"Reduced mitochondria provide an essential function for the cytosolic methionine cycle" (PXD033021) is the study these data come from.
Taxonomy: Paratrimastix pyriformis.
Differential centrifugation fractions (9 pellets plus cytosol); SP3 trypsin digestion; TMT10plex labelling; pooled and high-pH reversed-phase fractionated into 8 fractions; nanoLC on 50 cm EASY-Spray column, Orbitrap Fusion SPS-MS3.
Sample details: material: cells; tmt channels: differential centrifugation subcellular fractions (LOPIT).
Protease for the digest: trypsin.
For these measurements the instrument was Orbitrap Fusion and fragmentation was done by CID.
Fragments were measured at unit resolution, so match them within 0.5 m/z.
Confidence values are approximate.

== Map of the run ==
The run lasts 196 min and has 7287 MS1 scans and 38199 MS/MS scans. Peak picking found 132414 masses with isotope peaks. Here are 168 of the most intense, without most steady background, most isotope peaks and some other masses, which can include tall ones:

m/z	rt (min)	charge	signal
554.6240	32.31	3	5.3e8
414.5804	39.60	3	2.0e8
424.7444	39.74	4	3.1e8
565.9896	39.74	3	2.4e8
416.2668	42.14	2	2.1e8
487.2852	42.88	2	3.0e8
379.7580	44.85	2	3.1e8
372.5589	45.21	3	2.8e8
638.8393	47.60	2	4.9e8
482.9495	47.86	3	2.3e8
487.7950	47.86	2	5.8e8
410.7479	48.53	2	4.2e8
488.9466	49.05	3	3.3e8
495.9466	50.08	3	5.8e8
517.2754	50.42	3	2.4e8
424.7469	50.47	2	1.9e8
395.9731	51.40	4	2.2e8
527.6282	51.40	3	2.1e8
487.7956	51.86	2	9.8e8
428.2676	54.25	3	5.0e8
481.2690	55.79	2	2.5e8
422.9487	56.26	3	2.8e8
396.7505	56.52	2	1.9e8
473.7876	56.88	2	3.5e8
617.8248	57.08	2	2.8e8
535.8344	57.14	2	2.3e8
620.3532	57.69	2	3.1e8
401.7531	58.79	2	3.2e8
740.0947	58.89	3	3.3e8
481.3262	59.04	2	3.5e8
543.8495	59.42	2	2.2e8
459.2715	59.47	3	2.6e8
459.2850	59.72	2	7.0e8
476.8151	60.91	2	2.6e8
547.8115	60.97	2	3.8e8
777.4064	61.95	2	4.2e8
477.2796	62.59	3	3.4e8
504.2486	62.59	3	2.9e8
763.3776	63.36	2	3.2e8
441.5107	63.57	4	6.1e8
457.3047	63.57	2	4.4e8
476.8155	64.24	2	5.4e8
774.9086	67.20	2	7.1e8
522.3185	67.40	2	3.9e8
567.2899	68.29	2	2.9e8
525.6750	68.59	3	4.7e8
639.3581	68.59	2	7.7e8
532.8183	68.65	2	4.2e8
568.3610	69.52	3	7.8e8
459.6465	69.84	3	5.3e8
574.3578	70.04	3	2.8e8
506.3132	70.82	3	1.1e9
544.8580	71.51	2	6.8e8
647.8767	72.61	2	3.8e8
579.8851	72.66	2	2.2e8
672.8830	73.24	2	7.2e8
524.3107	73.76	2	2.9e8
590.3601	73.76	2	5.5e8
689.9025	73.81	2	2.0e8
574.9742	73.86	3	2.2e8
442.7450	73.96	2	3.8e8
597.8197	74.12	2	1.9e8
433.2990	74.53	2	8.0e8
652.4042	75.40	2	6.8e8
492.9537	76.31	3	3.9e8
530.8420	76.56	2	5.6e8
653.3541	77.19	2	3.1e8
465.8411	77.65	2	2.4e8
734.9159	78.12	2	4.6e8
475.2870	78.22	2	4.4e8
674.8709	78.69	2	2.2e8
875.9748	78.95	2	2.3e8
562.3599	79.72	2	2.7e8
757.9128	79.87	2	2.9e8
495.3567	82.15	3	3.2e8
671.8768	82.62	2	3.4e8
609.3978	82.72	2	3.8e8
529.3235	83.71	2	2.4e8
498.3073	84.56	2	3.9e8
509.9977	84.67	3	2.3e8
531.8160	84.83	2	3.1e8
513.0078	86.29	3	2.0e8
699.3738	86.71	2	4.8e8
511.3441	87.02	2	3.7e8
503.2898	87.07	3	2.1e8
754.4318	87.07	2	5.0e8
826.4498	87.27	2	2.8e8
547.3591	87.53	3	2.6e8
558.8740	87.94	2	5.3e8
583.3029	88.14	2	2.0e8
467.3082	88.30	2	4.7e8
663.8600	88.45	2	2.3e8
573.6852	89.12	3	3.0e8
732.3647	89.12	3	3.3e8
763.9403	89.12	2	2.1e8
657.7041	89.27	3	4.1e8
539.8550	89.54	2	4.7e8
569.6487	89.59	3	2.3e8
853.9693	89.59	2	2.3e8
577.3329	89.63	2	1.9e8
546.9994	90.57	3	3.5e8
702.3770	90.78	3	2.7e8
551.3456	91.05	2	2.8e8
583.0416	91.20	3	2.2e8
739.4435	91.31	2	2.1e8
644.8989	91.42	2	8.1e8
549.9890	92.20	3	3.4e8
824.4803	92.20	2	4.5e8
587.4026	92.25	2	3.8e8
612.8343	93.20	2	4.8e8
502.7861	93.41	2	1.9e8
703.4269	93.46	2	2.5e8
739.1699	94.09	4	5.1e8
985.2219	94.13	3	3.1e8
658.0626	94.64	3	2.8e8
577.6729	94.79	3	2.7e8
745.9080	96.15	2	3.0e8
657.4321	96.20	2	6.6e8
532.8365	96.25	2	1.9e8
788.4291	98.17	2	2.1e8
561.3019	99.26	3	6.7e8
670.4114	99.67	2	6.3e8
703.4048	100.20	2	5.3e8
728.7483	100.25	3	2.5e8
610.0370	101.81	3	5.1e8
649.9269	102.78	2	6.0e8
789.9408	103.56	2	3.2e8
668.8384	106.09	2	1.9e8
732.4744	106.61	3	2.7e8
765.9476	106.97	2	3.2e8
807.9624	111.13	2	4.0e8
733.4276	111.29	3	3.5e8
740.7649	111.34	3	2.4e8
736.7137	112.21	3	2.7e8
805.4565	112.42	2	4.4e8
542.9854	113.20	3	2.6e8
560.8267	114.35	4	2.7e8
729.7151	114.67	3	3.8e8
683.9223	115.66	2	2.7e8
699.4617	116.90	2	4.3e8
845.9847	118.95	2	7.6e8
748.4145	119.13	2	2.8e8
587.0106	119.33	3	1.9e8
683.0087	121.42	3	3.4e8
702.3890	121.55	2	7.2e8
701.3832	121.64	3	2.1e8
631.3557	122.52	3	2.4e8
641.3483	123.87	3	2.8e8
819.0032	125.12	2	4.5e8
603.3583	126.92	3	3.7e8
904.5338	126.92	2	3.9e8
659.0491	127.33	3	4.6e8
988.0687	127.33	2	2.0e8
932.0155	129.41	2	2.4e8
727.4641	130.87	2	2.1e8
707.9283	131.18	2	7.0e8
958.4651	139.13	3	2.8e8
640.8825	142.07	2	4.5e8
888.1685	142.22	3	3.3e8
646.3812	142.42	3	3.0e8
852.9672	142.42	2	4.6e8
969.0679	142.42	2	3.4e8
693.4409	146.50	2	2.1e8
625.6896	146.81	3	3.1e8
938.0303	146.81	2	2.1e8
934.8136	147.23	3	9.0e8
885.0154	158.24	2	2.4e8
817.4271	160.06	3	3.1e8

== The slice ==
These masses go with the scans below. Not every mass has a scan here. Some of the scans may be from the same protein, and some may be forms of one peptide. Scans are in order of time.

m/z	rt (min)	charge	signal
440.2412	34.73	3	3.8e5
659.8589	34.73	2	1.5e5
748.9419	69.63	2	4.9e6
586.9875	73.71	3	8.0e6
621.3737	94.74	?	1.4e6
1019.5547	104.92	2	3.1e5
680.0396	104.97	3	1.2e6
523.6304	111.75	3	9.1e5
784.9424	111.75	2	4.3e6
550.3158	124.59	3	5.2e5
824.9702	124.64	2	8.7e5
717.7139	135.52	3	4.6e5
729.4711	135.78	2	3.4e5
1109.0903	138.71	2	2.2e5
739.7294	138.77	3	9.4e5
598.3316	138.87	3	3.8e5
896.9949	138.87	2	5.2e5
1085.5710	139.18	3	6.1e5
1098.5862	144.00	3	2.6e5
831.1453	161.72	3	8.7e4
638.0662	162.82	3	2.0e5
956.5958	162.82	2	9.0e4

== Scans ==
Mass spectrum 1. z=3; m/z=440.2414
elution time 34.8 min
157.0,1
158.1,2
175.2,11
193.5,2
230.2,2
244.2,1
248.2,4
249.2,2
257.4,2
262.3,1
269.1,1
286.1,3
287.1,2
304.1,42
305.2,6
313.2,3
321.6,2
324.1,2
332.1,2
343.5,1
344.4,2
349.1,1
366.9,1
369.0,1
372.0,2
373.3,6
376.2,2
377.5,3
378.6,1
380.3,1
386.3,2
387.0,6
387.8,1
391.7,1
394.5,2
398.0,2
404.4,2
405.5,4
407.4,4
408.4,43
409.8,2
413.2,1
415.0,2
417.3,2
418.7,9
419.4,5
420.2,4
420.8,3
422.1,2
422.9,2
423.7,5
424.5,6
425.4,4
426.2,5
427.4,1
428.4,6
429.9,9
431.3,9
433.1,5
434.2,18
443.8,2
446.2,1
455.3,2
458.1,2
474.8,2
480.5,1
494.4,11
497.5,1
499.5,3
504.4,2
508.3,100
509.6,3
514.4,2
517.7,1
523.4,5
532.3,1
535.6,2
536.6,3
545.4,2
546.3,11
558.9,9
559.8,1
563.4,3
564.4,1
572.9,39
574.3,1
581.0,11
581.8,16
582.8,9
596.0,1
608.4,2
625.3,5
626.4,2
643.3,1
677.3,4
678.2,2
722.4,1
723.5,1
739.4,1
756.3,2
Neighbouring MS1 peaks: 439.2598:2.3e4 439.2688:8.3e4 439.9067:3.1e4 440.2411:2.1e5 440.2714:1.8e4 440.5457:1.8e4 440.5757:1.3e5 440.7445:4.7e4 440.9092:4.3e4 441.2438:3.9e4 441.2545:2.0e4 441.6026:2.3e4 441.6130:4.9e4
What each peak is: 175.2 y1, 304.1 y2, 433.1 y3, 546.3 y4, 677.3 y5, 386.3 b1, 514.4 b2, 443.8 b5^2, 508.3 b6^2, 572.9 b7^2, 286.1 y2-H2O, 434.2 p-H2O^3, 678.2 y5 M+1
Possible identities:
1. [TMT6plex]-RQQMLEER, probability 99%

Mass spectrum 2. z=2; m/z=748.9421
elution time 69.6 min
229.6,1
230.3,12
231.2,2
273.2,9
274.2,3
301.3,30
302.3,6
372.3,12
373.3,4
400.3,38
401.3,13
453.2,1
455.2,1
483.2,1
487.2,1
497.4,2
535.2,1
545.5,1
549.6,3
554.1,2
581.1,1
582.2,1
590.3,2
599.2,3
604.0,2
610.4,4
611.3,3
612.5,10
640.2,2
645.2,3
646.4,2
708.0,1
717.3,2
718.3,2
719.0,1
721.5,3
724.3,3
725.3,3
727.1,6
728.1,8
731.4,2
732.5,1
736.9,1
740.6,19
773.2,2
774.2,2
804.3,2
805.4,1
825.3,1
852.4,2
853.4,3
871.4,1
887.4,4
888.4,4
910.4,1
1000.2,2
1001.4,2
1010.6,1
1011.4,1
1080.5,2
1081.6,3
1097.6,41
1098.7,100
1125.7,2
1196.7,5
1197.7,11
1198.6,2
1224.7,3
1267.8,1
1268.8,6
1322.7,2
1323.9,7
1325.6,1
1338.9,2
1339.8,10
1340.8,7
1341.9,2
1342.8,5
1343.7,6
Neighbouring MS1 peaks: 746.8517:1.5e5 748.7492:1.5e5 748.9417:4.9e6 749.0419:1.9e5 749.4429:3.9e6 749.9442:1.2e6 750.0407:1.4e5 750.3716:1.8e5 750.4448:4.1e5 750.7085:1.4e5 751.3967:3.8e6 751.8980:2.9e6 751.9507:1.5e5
What each peak is: 373.3 y3, 645.2 y6, 887.4 y8, 1097.6 y10, 1196.7 y11, 301.3 b1, 400.3 b2, 497.4 b3, 610.4 b4, 724.3 b5, 1010.6 b8, 1322.7 b11, 273.2 a1, 372.3 a2, 740.6 p-NH3^2, 401.3 b2 M+1
Possible identities:
1. [TMT6plex]-AVPINQGTNVVR, probability 99%

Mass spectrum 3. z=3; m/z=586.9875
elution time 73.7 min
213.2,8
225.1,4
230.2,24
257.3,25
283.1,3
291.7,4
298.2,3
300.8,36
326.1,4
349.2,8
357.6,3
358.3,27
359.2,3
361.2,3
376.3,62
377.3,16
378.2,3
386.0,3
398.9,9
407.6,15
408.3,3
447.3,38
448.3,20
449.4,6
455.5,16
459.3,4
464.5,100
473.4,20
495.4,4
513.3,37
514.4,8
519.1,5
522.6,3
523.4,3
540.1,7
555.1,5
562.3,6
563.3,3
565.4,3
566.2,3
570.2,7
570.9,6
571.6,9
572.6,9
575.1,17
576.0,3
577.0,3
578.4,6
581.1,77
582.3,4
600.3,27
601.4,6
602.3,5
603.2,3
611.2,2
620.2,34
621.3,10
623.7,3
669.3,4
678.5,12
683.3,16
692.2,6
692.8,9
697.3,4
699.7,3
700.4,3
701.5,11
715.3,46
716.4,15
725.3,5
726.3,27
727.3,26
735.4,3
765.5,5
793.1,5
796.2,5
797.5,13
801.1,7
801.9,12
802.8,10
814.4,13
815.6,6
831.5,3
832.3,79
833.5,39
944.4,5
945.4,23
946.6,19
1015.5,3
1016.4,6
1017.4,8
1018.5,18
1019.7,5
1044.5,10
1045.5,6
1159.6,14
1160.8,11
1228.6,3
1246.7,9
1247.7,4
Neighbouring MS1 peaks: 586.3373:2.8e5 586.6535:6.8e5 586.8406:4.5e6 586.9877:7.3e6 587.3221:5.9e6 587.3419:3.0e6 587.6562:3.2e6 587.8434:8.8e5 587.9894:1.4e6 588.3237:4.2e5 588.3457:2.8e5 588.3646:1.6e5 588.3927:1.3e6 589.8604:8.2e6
What each peak is: 376.3 y1, 513.3 y2, 257.3 y2^2, 600.3 y3, 300.8 y3^2, 715.3 y4, 814.4 y5, 464.5 y6^2, 570.2 y8^2, 361.2 b1, 620.2 b4, 832.3 b6, 945.4 b7, 473.4 b7^2, 1044.5 b8, 1159.6 b9, 1246.7 b10, 623.7 b10^2, 692.8 b11^2, 697.3 y4-H2O, 683.3 b11-H2O^2, 407.6 y5^2 or b6-H2O^2, 581.1 p-H2O^3, 377.3 y1 M+1, 514.4 y2 M+1, 601.4 y3 M+1, 621.3 b4 M+1, 716.4 y4 M+1, 815.6 y5 M+1, 833.5 b6 M+1, 1045.5 b8 M+1, 1160.8 b9 M+1, 1247.7 b10 M+1
Possible identities:
1. [TMT6plex]-MGTTPDIVDSHK[TMT6plex], probability 99%

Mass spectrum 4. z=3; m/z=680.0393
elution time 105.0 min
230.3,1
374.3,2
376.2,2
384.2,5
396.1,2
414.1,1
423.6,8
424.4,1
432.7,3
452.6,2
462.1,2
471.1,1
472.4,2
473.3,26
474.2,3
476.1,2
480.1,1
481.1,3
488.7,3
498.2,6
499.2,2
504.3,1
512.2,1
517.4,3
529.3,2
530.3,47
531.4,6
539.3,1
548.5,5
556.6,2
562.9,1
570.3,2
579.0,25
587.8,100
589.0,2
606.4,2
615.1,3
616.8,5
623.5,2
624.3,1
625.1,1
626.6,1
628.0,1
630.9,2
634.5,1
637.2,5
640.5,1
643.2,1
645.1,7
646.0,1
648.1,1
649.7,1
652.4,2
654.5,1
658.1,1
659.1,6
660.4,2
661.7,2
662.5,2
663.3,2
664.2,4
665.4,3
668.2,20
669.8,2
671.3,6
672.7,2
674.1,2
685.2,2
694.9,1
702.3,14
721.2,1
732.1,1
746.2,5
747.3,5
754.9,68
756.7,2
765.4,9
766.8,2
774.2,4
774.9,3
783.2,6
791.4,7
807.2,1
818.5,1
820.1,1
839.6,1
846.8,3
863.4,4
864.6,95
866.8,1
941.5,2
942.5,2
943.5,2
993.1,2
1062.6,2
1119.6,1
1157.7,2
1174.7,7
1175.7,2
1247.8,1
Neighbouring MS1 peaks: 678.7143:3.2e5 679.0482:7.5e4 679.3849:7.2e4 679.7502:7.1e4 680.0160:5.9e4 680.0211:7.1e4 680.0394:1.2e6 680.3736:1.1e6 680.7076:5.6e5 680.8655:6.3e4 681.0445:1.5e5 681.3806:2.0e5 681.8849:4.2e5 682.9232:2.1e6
What each peak is: 376.2 y1, 473.3 y2, 530.3 y3, 791.4 y5, 488.7 y7^2, 1174.7 y9, 587.8 y9^2, 517.4 b3, 664.2 b4, 765.4 b5, 864.6 b6, 754.9 b12^2, 579.0 y9-H2O^2, 384.2 b2-H2O, 747.3 b5-H2O, 943.5 b7-H2O, 374.3 a2, 474.2 y2 M+1, 531.4 y3 M+1, 1175.7 y9 M+1
Possible identities:
1. [TMT6plex]-TADFTVPTGQNFGPK[TMT6plex], probability 99%

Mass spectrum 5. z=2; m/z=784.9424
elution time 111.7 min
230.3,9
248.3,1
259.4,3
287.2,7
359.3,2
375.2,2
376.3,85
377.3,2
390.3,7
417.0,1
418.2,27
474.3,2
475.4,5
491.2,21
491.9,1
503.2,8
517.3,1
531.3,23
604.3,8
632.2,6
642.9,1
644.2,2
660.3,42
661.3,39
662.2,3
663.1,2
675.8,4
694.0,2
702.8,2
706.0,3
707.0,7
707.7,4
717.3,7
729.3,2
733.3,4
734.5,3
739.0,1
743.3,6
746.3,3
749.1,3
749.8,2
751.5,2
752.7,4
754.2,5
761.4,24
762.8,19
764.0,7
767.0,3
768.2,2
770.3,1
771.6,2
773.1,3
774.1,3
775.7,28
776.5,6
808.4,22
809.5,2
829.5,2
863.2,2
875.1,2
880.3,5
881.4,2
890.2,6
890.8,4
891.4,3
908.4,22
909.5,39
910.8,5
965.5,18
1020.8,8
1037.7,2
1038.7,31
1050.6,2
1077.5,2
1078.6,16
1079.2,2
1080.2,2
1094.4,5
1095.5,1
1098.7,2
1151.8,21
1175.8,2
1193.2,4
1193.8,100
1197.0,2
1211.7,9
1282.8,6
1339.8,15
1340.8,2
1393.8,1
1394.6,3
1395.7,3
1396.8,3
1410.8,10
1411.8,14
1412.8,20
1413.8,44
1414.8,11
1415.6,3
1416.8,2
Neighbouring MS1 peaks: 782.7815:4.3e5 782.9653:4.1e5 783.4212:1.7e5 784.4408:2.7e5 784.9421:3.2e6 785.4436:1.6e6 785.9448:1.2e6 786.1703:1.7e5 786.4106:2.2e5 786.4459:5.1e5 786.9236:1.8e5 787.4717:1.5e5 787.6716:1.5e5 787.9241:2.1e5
What each peak is: 376.3 y1, 491.2 y2, 604.3 y3, 808.4 y5, 909.5 y6, 1038.7 y7, 1151.8 y8, 1282.8 y9, 287.2 b1, 418.2 b2, 531.3 b3, 660.3 b4, 761.4 b5, 908.4 b6, 965.5 b7, 1078.6 b8, 474.3 y2-NH3, 743.3 b5-H2O, 390.3 a2, 503.2 a3, 733.3 a5, 1050.6 a8, 775.7 p-H2O^2, 377.3 y1 M+1, 809.5 y5 M+1
Possible identities:
1. [TMT6plex]-GMIETFGIDK[TMT6plex], probability 99%

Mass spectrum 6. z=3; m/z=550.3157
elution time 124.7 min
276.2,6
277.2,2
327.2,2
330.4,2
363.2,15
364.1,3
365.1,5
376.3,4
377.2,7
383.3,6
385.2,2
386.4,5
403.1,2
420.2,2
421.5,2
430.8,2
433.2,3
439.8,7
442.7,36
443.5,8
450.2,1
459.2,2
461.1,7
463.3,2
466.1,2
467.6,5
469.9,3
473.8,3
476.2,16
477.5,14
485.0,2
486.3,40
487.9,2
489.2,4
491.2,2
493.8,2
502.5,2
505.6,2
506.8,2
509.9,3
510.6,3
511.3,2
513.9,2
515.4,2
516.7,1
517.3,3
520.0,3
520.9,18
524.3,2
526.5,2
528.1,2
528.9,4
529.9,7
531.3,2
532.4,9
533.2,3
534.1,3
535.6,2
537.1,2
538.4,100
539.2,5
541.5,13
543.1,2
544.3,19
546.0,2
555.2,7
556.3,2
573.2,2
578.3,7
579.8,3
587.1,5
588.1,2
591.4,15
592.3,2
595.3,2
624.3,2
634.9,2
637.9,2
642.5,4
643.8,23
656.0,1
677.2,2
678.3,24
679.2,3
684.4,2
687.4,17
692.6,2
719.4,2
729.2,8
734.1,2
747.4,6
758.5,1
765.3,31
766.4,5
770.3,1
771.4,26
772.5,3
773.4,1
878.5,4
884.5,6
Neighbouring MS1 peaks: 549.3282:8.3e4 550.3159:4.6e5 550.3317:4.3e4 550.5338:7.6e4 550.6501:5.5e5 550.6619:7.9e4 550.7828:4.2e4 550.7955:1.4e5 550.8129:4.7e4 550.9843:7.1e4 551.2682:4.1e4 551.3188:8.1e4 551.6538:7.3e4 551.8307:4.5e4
What each peak is: 276.2 y2, 363.2 y3, 476.2 y4, 591.4 y5, 678.3 y6, 765.3 y7, 878.5 y8, 642.5 b4, 771.4 b5, 884.5 b6, 442.7 b6^2, 486.3 b7^2, 643.8 b10^2, 687.4 b11^2, 477.5 b7-H2O^2, 520.9 b8-H2O^2, 544.3 p-H2O^3, 364.1 y3 M+1, 592.3 y5 M+1, 679.2 y6 M+1, 766.4 y7 M+1, 772.5 b5 M+1
Possible identities:
1. [TMT6plex]-VLISELSSDLSTR, probability 99%

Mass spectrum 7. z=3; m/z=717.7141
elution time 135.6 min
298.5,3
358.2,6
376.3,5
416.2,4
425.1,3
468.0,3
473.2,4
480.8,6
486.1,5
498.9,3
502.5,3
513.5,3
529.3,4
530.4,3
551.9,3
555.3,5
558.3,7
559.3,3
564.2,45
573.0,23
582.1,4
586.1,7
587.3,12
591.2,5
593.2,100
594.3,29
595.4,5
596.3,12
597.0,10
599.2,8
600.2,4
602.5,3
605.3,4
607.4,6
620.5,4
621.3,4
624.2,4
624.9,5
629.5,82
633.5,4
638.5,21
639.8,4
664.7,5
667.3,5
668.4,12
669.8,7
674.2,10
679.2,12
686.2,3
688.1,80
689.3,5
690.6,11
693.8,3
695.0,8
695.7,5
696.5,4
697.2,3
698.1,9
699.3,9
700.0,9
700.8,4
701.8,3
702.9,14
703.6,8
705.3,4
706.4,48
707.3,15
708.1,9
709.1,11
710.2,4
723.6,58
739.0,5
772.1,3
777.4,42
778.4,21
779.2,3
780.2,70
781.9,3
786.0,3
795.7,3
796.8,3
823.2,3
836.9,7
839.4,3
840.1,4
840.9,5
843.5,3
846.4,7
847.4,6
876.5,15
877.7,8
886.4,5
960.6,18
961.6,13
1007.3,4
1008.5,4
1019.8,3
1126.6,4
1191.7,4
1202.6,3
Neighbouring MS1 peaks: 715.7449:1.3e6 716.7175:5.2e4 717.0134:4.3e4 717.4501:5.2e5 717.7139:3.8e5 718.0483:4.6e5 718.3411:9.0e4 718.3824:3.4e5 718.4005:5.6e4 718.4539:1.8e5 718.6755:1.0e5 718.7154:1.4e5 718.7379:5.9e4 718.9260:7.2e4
What each peak is: 593.2 y5, 706.4 y6, 777.4 y7, 876.5 y8, 1191.7 y11, 596.3 y11^2, 358.2 b1, 699.3 b4, 846.4 b5, 960.6 b6, 573.0 b8^2, 638.5 b9^2, 688.1 b10^2, 723.6 b11^2, 780.2 b12^2, 587.3 y11-H2O^2, 1126.6 b8-H2O, 629.5 b9-H2O^2, 594.3 y5 M+1, 707.3 y6 M+1, 778.4 y7 M+1, 877.7 y8 M+1, 961.6 b6 M+1
Possible identities:
1. [TMT6plex]-QPPFFNPSMVALPASYR, probability 99%

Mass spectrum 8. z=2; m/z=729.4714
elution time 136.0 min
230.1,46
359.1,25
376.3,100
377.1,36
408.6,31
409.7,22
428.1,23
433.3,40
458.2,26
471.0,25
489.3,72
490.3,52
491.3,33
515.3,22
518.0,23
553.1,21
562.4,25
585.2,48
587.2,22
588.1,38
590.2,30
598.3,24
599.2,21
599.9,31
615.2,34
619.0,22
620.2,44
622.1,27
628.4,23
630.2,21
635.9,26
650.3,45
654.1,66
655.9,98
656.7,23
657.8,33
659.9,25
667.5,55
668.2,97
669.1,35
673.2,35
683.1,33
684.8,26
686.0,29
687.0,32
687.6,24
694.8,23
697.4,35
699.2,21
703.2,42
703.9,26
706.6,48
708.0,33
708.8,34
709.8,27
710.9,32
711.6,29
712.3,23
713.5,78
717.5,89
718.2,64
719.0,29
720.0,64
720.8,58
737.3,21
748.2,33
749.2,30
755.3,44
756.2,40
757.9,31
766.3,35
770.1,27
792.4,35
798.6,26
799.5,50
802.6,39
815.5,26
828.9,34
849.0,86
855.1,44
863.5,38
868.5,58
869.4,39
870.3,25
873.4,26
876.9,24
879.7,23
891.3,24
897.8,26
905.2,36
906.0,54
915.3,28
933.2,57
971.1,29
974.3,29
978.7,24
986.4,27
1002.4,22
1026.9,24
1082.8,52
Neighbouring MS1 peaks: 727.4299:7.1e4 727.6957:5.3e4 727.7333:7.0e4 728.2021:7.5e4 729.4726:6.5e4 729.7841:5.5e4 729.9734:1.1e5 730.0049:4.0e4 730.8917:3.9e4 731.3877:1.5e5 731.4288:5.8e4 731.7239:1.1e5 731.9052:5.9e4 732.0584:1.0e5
What each peak is: 376.3 y1, 590.2 y3, 703.2 y4, 802.6 y5, 873.4 y6, 986.4 y7, 359.1 b1, 585.2 b3, 755.3 b5, 868.5 b6, 737.3 b5-H2O, 869.4 b6 M+1
Possible identities:
1. [TMT6plex]-ELLAVLVDK[TMT6plex], probability 90%

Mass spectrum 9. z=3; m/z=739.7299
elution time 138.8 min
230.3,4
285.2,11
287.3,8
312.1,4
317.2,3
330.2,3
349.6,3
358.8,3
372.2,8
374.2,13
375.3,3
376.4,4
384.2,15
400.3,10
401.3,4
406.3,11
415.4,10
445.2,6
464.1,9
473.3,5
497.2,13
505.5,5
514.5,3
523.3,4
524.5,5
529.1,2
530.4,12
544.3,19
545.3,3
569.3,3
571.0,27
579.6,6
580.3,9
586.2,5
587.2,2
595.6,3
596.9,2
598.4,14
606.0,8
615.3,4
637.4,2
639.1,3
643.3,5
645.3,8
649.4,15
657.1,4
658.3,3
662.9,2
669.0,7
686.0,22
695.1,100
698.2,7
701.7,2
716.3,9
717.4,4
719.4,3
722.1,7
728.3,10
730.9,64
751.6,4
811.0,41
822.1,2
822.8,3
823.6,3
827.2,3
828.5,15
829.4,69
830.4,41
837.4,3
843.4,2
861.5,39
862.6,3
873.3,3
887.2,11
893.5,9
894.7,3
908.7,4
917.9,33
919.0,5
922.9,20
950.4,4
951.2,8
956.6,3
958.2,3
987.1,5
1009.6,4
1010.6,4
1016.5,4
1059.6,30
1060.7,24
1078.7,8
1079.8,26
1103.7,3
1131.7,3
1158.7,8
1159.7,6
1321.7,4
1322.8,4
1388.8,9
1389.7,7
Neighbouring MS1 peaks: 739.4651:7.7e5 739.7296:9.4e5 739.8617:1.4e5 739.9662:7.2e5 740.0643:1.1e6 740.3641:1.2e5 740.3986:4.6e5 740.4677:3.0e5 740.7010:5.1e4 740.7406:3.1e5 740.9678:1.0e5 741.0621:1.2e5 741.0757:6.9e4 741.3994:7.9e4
What each peak is: 317.2 y3, 374.2 y4, 445.2 y5, 544.3 y6, 643.3 y7, 861.5 y9, 1059.6 y11, 530.4 y11^2, 1388.8 y14, 695.1 y14^2, 751.6 y15^2, 287.3 b1, 615.3 b4, 716.3 b5, 829.4 b6, 415.4 b6^2, 1158.7 b9, 837.4 b14^2, 887.2 b15^2, 922.9 b16^2, 843.4 y9-H2O, 686.0 y14-H2O^2, 828.5 b14-H2O^2, 375.3 y4 M+1, 545.3 y6 M+1, 717.4 b5 M+1, 830.4 b6 M+1, 862.6 y9 M+1, 1060.7 y11 M+1, 1159.7 b9 M+1, 1389.7 y14 M+1
Possible identities:
1. [TMT6plex]-GAAWTIPTMPTMSVVAGAAR, probability 99%

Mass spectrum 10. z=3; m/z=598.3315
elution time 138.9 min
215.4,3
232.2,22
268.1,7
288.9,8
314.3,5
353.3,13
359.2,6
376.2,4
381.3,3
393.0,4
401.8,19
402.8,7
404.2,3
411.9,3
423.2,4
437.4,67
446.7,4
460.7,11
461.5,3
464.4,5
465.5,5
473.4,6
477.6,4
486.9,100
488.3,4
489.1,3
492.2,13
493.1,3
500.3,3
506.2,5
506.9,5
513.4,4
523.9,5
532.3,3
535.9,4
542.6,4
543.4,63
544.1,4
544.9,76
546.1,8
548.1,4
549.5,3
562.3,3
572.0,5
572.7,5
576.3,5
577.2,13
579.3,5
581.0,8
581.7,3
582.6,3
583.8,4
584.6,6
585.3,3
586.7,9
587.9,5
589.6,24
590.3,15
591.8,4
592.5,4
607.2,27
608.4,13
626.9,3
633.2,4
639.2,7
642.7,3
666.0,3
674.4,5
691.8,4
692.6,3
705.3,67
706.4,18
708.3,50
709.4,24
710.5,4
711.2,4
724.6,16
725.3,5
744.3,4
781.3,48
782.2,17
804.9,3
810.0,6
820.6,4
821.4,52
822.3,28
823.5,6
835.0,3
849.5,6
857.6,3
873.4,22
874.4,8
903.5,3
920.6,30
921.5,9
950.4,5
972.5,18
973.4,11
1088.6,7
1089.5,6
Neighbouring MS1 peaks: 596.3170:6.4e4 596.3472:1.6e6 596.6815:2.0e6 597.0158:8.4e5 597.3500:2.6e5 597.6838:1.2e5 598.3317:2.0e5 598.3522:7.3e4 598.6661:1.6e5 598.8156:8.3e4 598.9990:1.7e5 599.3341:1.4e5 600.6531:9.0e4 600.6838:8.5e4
What each peak is: 232.2 y2, 492.2 y4, 607.2 y5, 708.3 y6, 821.4 y7, 920.6 y8, 460.7 y8^2, 1088.6 y10, 544.9 y10^2, 359.2 b1, 506.2 b2, 577.2 b3, 705.3 b4, 353.3 b4^2, 401.8 b5^2, 873.4 b6, 437.4 b6^2, 972.5 b7, 486.9 b7^2, 543.4 b8^2, 781.3 b12^2, 493.1 y4 M+1, 706.4 b4 M+1, 709.4 y6 M+1, 822.3 y7 M+1, 874.4 b6 M+1, 921.5 y8 M+1, 973.4 b7 M+1, 1089.5 y10 M+1
Possible identities:
1. [TMT6plex]-EFAQPAVITDFLGR, probability 99%

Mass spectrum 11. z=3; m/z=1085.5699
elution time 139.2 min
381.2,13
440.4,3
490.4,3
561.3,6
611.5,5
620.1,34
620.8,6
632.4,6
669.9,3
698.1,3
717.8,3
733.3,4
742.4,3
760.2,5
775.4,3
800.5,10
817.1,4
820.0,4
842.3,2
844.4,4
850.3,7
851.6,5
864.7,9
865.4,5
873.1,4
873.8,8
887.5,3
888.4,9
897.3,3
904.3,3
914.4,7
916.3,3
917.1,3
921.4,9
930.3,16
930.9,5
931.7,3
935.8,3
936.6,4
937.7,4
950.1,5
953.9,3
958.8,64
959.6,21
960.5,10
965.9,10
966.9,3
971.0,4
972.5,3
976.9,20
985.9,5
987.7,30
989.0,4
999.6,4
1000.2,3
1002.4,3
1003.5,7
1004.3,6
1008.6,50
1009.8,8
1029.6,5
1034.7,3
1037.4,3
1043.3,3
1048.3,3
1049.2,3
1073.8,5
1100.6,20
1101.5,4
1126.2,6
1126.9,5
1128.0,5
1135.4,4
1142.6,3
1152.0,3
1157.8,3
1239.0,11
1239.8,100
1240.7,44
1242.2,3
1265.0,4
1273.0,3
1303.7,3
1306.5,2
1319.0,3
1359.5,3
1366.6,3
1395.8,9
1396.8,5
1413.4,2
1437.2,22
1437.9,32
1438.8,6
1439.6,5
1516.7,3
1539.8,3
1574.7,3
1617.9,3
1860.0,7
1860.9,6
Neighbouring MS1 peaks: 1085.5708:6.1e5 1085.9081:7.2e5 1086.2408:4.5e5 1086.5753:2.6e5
What each peak is: 490.4 y2, 561.3 y3, 632.4 y4, 800.5 y6, 914.4 y7, 1142.6 y9, 1239.8 y10, 620.1 y10^2, 1395.8 y12, 1413.4 y25^2, 775.4 b5, 888.4 b6, 987.7 b7, 1100.6 b8, 1157.8 b9, 1516.7 b12, 1617.9 b13, 1860.0 b15, 930.3 b15^2, 958.8 b16^2, 1008.6 b17^2, 921.4 b15-H2O^2, 1101.5 b8 M+1, 1396.8 y12 M+1, 1860.9 b15 M+1
Possible identities:
1. [TMT6plex]-LSTDELVLGDDETEIGVPVENPAAANK[TMT6plex], probability 99%

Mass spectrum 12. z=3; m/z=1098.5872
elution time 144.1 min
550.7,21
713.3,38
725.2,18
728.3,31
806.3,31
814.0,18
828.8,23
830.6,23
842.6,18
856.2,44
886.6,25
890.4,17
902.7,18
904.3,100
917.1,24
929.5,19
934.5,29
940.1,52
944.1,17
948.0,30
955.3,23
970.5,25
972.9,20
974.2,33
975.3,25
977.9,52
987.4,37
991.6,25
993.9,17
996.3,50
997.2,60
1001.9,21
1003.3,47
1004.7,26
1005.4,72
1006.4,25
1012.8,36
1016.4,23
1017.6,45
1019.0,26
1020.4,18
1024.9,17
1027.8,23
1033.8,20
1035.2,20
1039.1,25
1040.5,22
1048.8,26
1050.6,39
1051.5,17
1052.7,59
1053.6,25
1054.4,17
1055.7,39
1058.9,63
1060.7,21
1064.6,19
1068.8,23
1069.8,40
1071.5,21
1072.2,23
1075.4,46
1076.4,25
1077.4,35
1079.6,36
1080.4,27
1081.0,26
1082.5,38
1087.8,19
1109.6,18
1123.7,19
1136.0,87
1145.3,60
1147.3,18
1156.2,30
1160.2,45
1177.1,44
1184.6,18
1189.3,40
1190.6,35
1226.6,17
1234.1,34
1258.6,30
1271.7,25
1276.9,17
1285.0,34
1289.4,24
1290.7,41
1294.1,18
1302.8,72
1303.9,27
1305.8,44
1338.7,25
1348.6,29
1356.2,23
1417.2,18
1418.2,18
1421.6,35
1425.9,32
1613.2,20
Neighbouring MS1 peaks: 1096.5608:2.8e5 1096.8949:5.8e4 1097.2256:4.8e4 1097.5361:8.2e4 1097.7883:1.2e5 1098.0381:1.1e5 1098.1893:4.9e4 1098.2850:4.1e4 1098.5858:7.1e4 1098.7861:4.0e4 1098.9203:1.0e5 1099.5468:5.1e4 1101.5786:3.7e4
What each peak is: 713.3 y7, 1005.4 y9, 1189.3 y11, 1302.8 y12, 934.5 y17^2, 1055.7 y19^2, 728.3 b5, 955.3 b8, 1425.9 b12, 814.0 b14^2, 996.3 b17^2, 1052.7 b18^2, 1290.7 b22^2, 1226.6 y22^2 or b21^2, 1006.4 y9 M+1, 1303.9 y12 M+1
Possible identities:
1. [TMT6plex]-QAALDGGLIDELNSNHLLLAYEPEAAAVR selected as M+1, probability 85%

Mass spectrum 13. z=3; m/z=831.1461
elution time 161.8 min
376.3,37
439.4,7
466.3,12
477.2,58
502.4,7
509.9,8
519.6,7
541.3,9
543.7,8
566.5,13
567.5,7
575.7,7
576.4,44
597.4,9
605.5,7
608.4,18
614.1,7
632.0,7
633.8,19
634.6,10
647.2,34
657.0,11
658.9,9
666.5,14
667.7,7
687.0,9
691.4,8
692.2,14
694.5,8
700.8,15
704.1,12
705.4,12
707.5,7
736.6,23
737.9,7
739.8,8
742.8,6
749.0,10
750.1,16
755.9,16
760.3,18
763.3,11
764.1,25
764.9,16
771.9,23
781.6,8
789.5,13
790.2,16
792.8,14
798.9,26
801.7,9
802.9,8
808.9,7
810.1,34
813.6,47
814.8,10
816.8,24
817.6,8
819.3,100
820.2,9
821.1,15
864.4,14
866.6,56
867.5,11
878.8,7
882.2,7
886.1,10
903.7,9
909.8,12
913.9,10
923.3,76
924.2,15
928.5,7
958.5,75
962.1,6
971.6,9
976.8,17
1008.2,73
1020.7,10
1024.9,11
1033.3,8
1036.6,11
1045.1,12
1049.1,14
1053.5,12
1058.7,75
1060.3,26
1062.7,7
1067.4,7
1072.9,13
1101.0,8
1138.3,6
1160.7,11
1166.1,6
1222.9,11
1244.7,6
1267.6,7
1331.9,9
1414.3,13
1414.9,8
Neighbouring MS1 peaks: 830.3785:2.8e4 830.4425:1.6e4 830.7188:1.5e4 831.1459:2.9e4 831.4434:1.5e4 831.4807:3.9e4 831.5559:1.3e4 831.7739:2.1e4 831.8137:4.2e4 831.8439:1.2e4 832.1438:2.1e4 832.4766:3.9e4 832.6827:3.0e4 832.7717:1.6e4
What each peak is: 376.3 y1, 477.2 y2, 576.4 y3, 647.2 y4, 760.3 y5, 1160.7 y9, 705.4 b5, 819.3 b6, 1060.3 b9, 566.5 b10^2, 666.5 b12^2, 810.1 b15^2, 866.6 b16^2, 923.3 b17^2, 958.5 b18^2, 1008.2 b19^2, 1058.7 b20^2, 820.2 b6 M+1
Possible identities:
1. [TMT6plex]-MTATANGAIATVSAEILAVTK[TMT6plex], probability 99%

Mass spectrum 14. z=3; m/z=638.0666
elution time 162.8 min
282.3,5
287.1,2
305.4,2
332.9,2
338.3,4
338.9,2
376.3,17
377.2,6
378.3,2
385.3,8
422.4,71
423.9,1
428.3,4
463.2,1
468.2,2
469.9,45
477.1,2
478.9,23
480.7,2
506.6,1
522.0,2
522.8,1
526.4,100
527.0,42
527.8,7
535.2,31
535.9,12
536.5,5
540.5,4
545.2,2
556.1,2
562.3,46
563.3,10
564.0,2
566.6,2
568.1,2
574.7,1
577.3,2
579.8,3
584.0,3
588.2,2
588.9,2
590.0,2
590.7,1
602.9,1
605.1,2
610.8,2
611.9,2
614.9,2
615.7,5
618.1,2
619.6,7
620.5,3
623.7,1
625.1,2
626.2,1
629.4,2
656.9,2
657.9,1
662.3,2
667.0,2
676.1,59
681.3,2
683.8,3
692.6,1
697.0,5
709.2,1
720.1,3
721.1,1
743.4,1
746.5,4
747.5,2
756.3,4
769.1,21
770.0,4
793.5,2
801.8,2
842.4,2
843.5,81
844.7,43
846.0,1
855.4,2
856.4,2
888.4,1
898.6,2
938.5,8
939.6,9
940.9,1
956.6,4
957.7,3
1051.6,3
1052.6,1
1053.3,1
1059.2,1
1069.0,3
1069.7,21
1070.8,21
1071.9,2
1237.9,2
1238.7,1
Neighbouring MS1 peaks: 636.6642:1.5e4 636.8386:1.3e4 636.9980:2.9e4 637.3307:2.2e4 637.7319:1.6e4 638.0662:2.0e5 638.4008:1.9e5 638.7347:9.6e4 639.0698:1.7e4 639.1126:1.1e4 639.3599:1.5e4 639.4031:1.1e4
What each peak is: 376.3 y1, 562.3 y2, 338.3 y3^2, 746.5 y4, 843.5 y5, 422.4 y5^2, 756.3 b4, 855.4 b5, 1069.7 b7, 535.2 b7^2, 584.0 b8^2, 676.1 b10^2, 469.9 b6-H2O^2, 1051.6 b7-H2O, 526.4 b7-H2O^2, 667.0 b10-H2O^2, 629.4 a3, 478.9 y6^2 or b6^2, 769.1 b11^2 or y11-H2O^2, 939.6 y6-NH3 or b6-NH3, 377.2 y1 M+1, 563.3 y2 M+1, 747.5 y4 M+1, 844.7 y5 M+1, 1052.6 b7-H2O M+1
Possible identities:
1. [TMT6plex]-QLWVVTIPAIWK[TMT6plex], probability 99%

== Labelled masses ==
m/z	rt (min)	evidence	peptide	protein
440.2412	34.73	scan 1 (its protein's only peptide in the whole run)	[TMT6plex]-RQQMLEER	Microtubule-associated protein (A0ABQ8UH79) (rests on one peptide)
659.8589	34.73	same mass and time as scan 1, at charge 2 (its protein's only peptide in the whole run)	[TMT6plex]-RQQMLEER	Microtubule-associated protein (A0ABQ8UH79) (rests on one peptide)
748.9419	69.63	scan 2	[TMT6plex]-AVPINQGTNVVR	Uncharacterized protein (A0ABQ8UJH8)
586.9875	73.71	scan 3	[TMT6plex]-MGTTPDIVDSHK[TMT6plex]	Heat shock 70 kDa protein (A0ABQ8UL59)
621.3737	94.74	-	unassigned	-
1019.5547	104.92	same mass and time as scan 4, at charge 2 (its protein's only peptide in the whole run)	[TMT6plex]-TADFTVPTGQNFGPK[TMT6plex]	VASt domain-containing protein (A0ABQ8UN80) (rests on one peptide)
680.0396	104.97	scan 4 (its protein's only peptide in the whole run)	[TMT6plex]-TADFTVPTGQNFGPK[TMT6plex]	VASt domain-containing protein (A0ABQ8UN80) (rests on one peptide)
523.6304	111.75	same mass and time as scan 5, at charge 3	[TMT6plex]-GMIETFGIDK[TMT6plex]	Iron-sulfur cluster assembly scaffold protein SufB (A0ABQ8UT31)
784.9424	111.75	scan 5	[TMT6plex]-GMIETFGIDK[TMT6plex]	Iron-sulfur cluster assembly scaffold protein SufB (A0ABQ8UT31)
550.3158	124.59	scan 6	[TMT6plex]-VLISELSSDLSTR	Uncharacterized protein (A0ABQ8UJH8)
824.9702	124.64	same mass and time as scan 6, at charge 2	[TMT6plex]-VLISELSSDLSTR	Uncharacterized protein (A0ABQ8UJH8)
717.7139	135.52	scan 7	[TMT6plex]-QPPFFNPSMVALPASYR	Uncharacterized protein (A0ABQ8UJH8)
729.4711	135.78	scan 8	[TMT6plex]-ELLAVLVDK[TMT6plex]	DNA double-strand break repair Rad50 ATPase (A0ABQ8UIM0)
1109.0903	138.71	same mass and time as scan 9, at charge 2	[TMT6plex]-GAAWTIPTMPTMSVVAGAAR	Heat shock 70 kDa protein (A0ABQ8UL59)
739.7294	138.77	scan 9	[TMT6plex]-GAAWTIPTMPTMSVVAGAAR	Heat shock 70 kDa protein (A0ABQ8UL59)
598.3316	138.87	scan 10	[TMT6plex]-EFAQPAVITDFLGR	DNA double-strand break repair Rad50 ATPase (A0ABQ8UIM0)
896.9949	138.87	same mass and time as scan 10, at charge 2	[TMT6plex]-EFAQPAVITDFLGR	DNA double-strand break repair Rad50 ATPase (A0ABQ8UIM0)
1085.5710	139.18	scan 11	[TMT6plex]-LSTDELVLGDDETEIGVPVENPAAANK[TMT6plex]	Iron-sulfur cluster assembly scaffold protein SufB (A0ABQ8UT31)
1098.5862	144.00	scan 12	[TMT6plex]-QAALDGGLIDELNSNHLLLAYEPEAAAVR selected as M+1	Heat shock 70 kDa protein (A0ABQ8UL59)
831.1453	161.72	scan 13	[TMT6plex]-MTATANGAIATVSAEILAVTK[TMT6plex]	DNA double-strand break repair Rad50 ATPase (A0ABQ8UIM0)
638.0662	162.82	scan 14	[TMT6plex]-QLWVVTIPAIWK[TMT6plex]	Heat shock 70 kDa protein (A0ABQ8UL59)
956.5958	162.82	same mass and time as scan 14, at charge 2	[TMT6plex]-QLWVVTIPAIWK[TMT6plex]	Heat shock 70 kDa protein (A0ABQ8UL59)

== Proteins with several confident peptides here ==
- Scans 2, 6 and 7: 3 peptides of Uncharacterized protein (PAPYR_4673, A0ABQ8UJH8). These scans cover residues 152-164, 424-440 and 649-660 of its 788 residues.
- Scans 3, 9, 12 and 14: 4 peptides of Heat shock 70 kDa protein (PAPYR_5840, A0ABQ8UL59). These scans cover residues 155-166, 175-203 and 424-455 of its 593 residues.
- Scans 5 and 11: 2 peptides of Iron-sulfur cluster assembly scaffold protein SufB (PAPYR_903, A0ABQ8UT31). These scans cover residues 7-33 and 35-44 of its 515 residues.
- Scans 8, 10 and 13: 3 peptides of DNA double-strand break repair Rad50 ATPase (PAPYR_7345, A0ABQ8UIM0). These scans cover residues 1847-1867, 2094-2107 and 4062-4070 of its 7794 residues.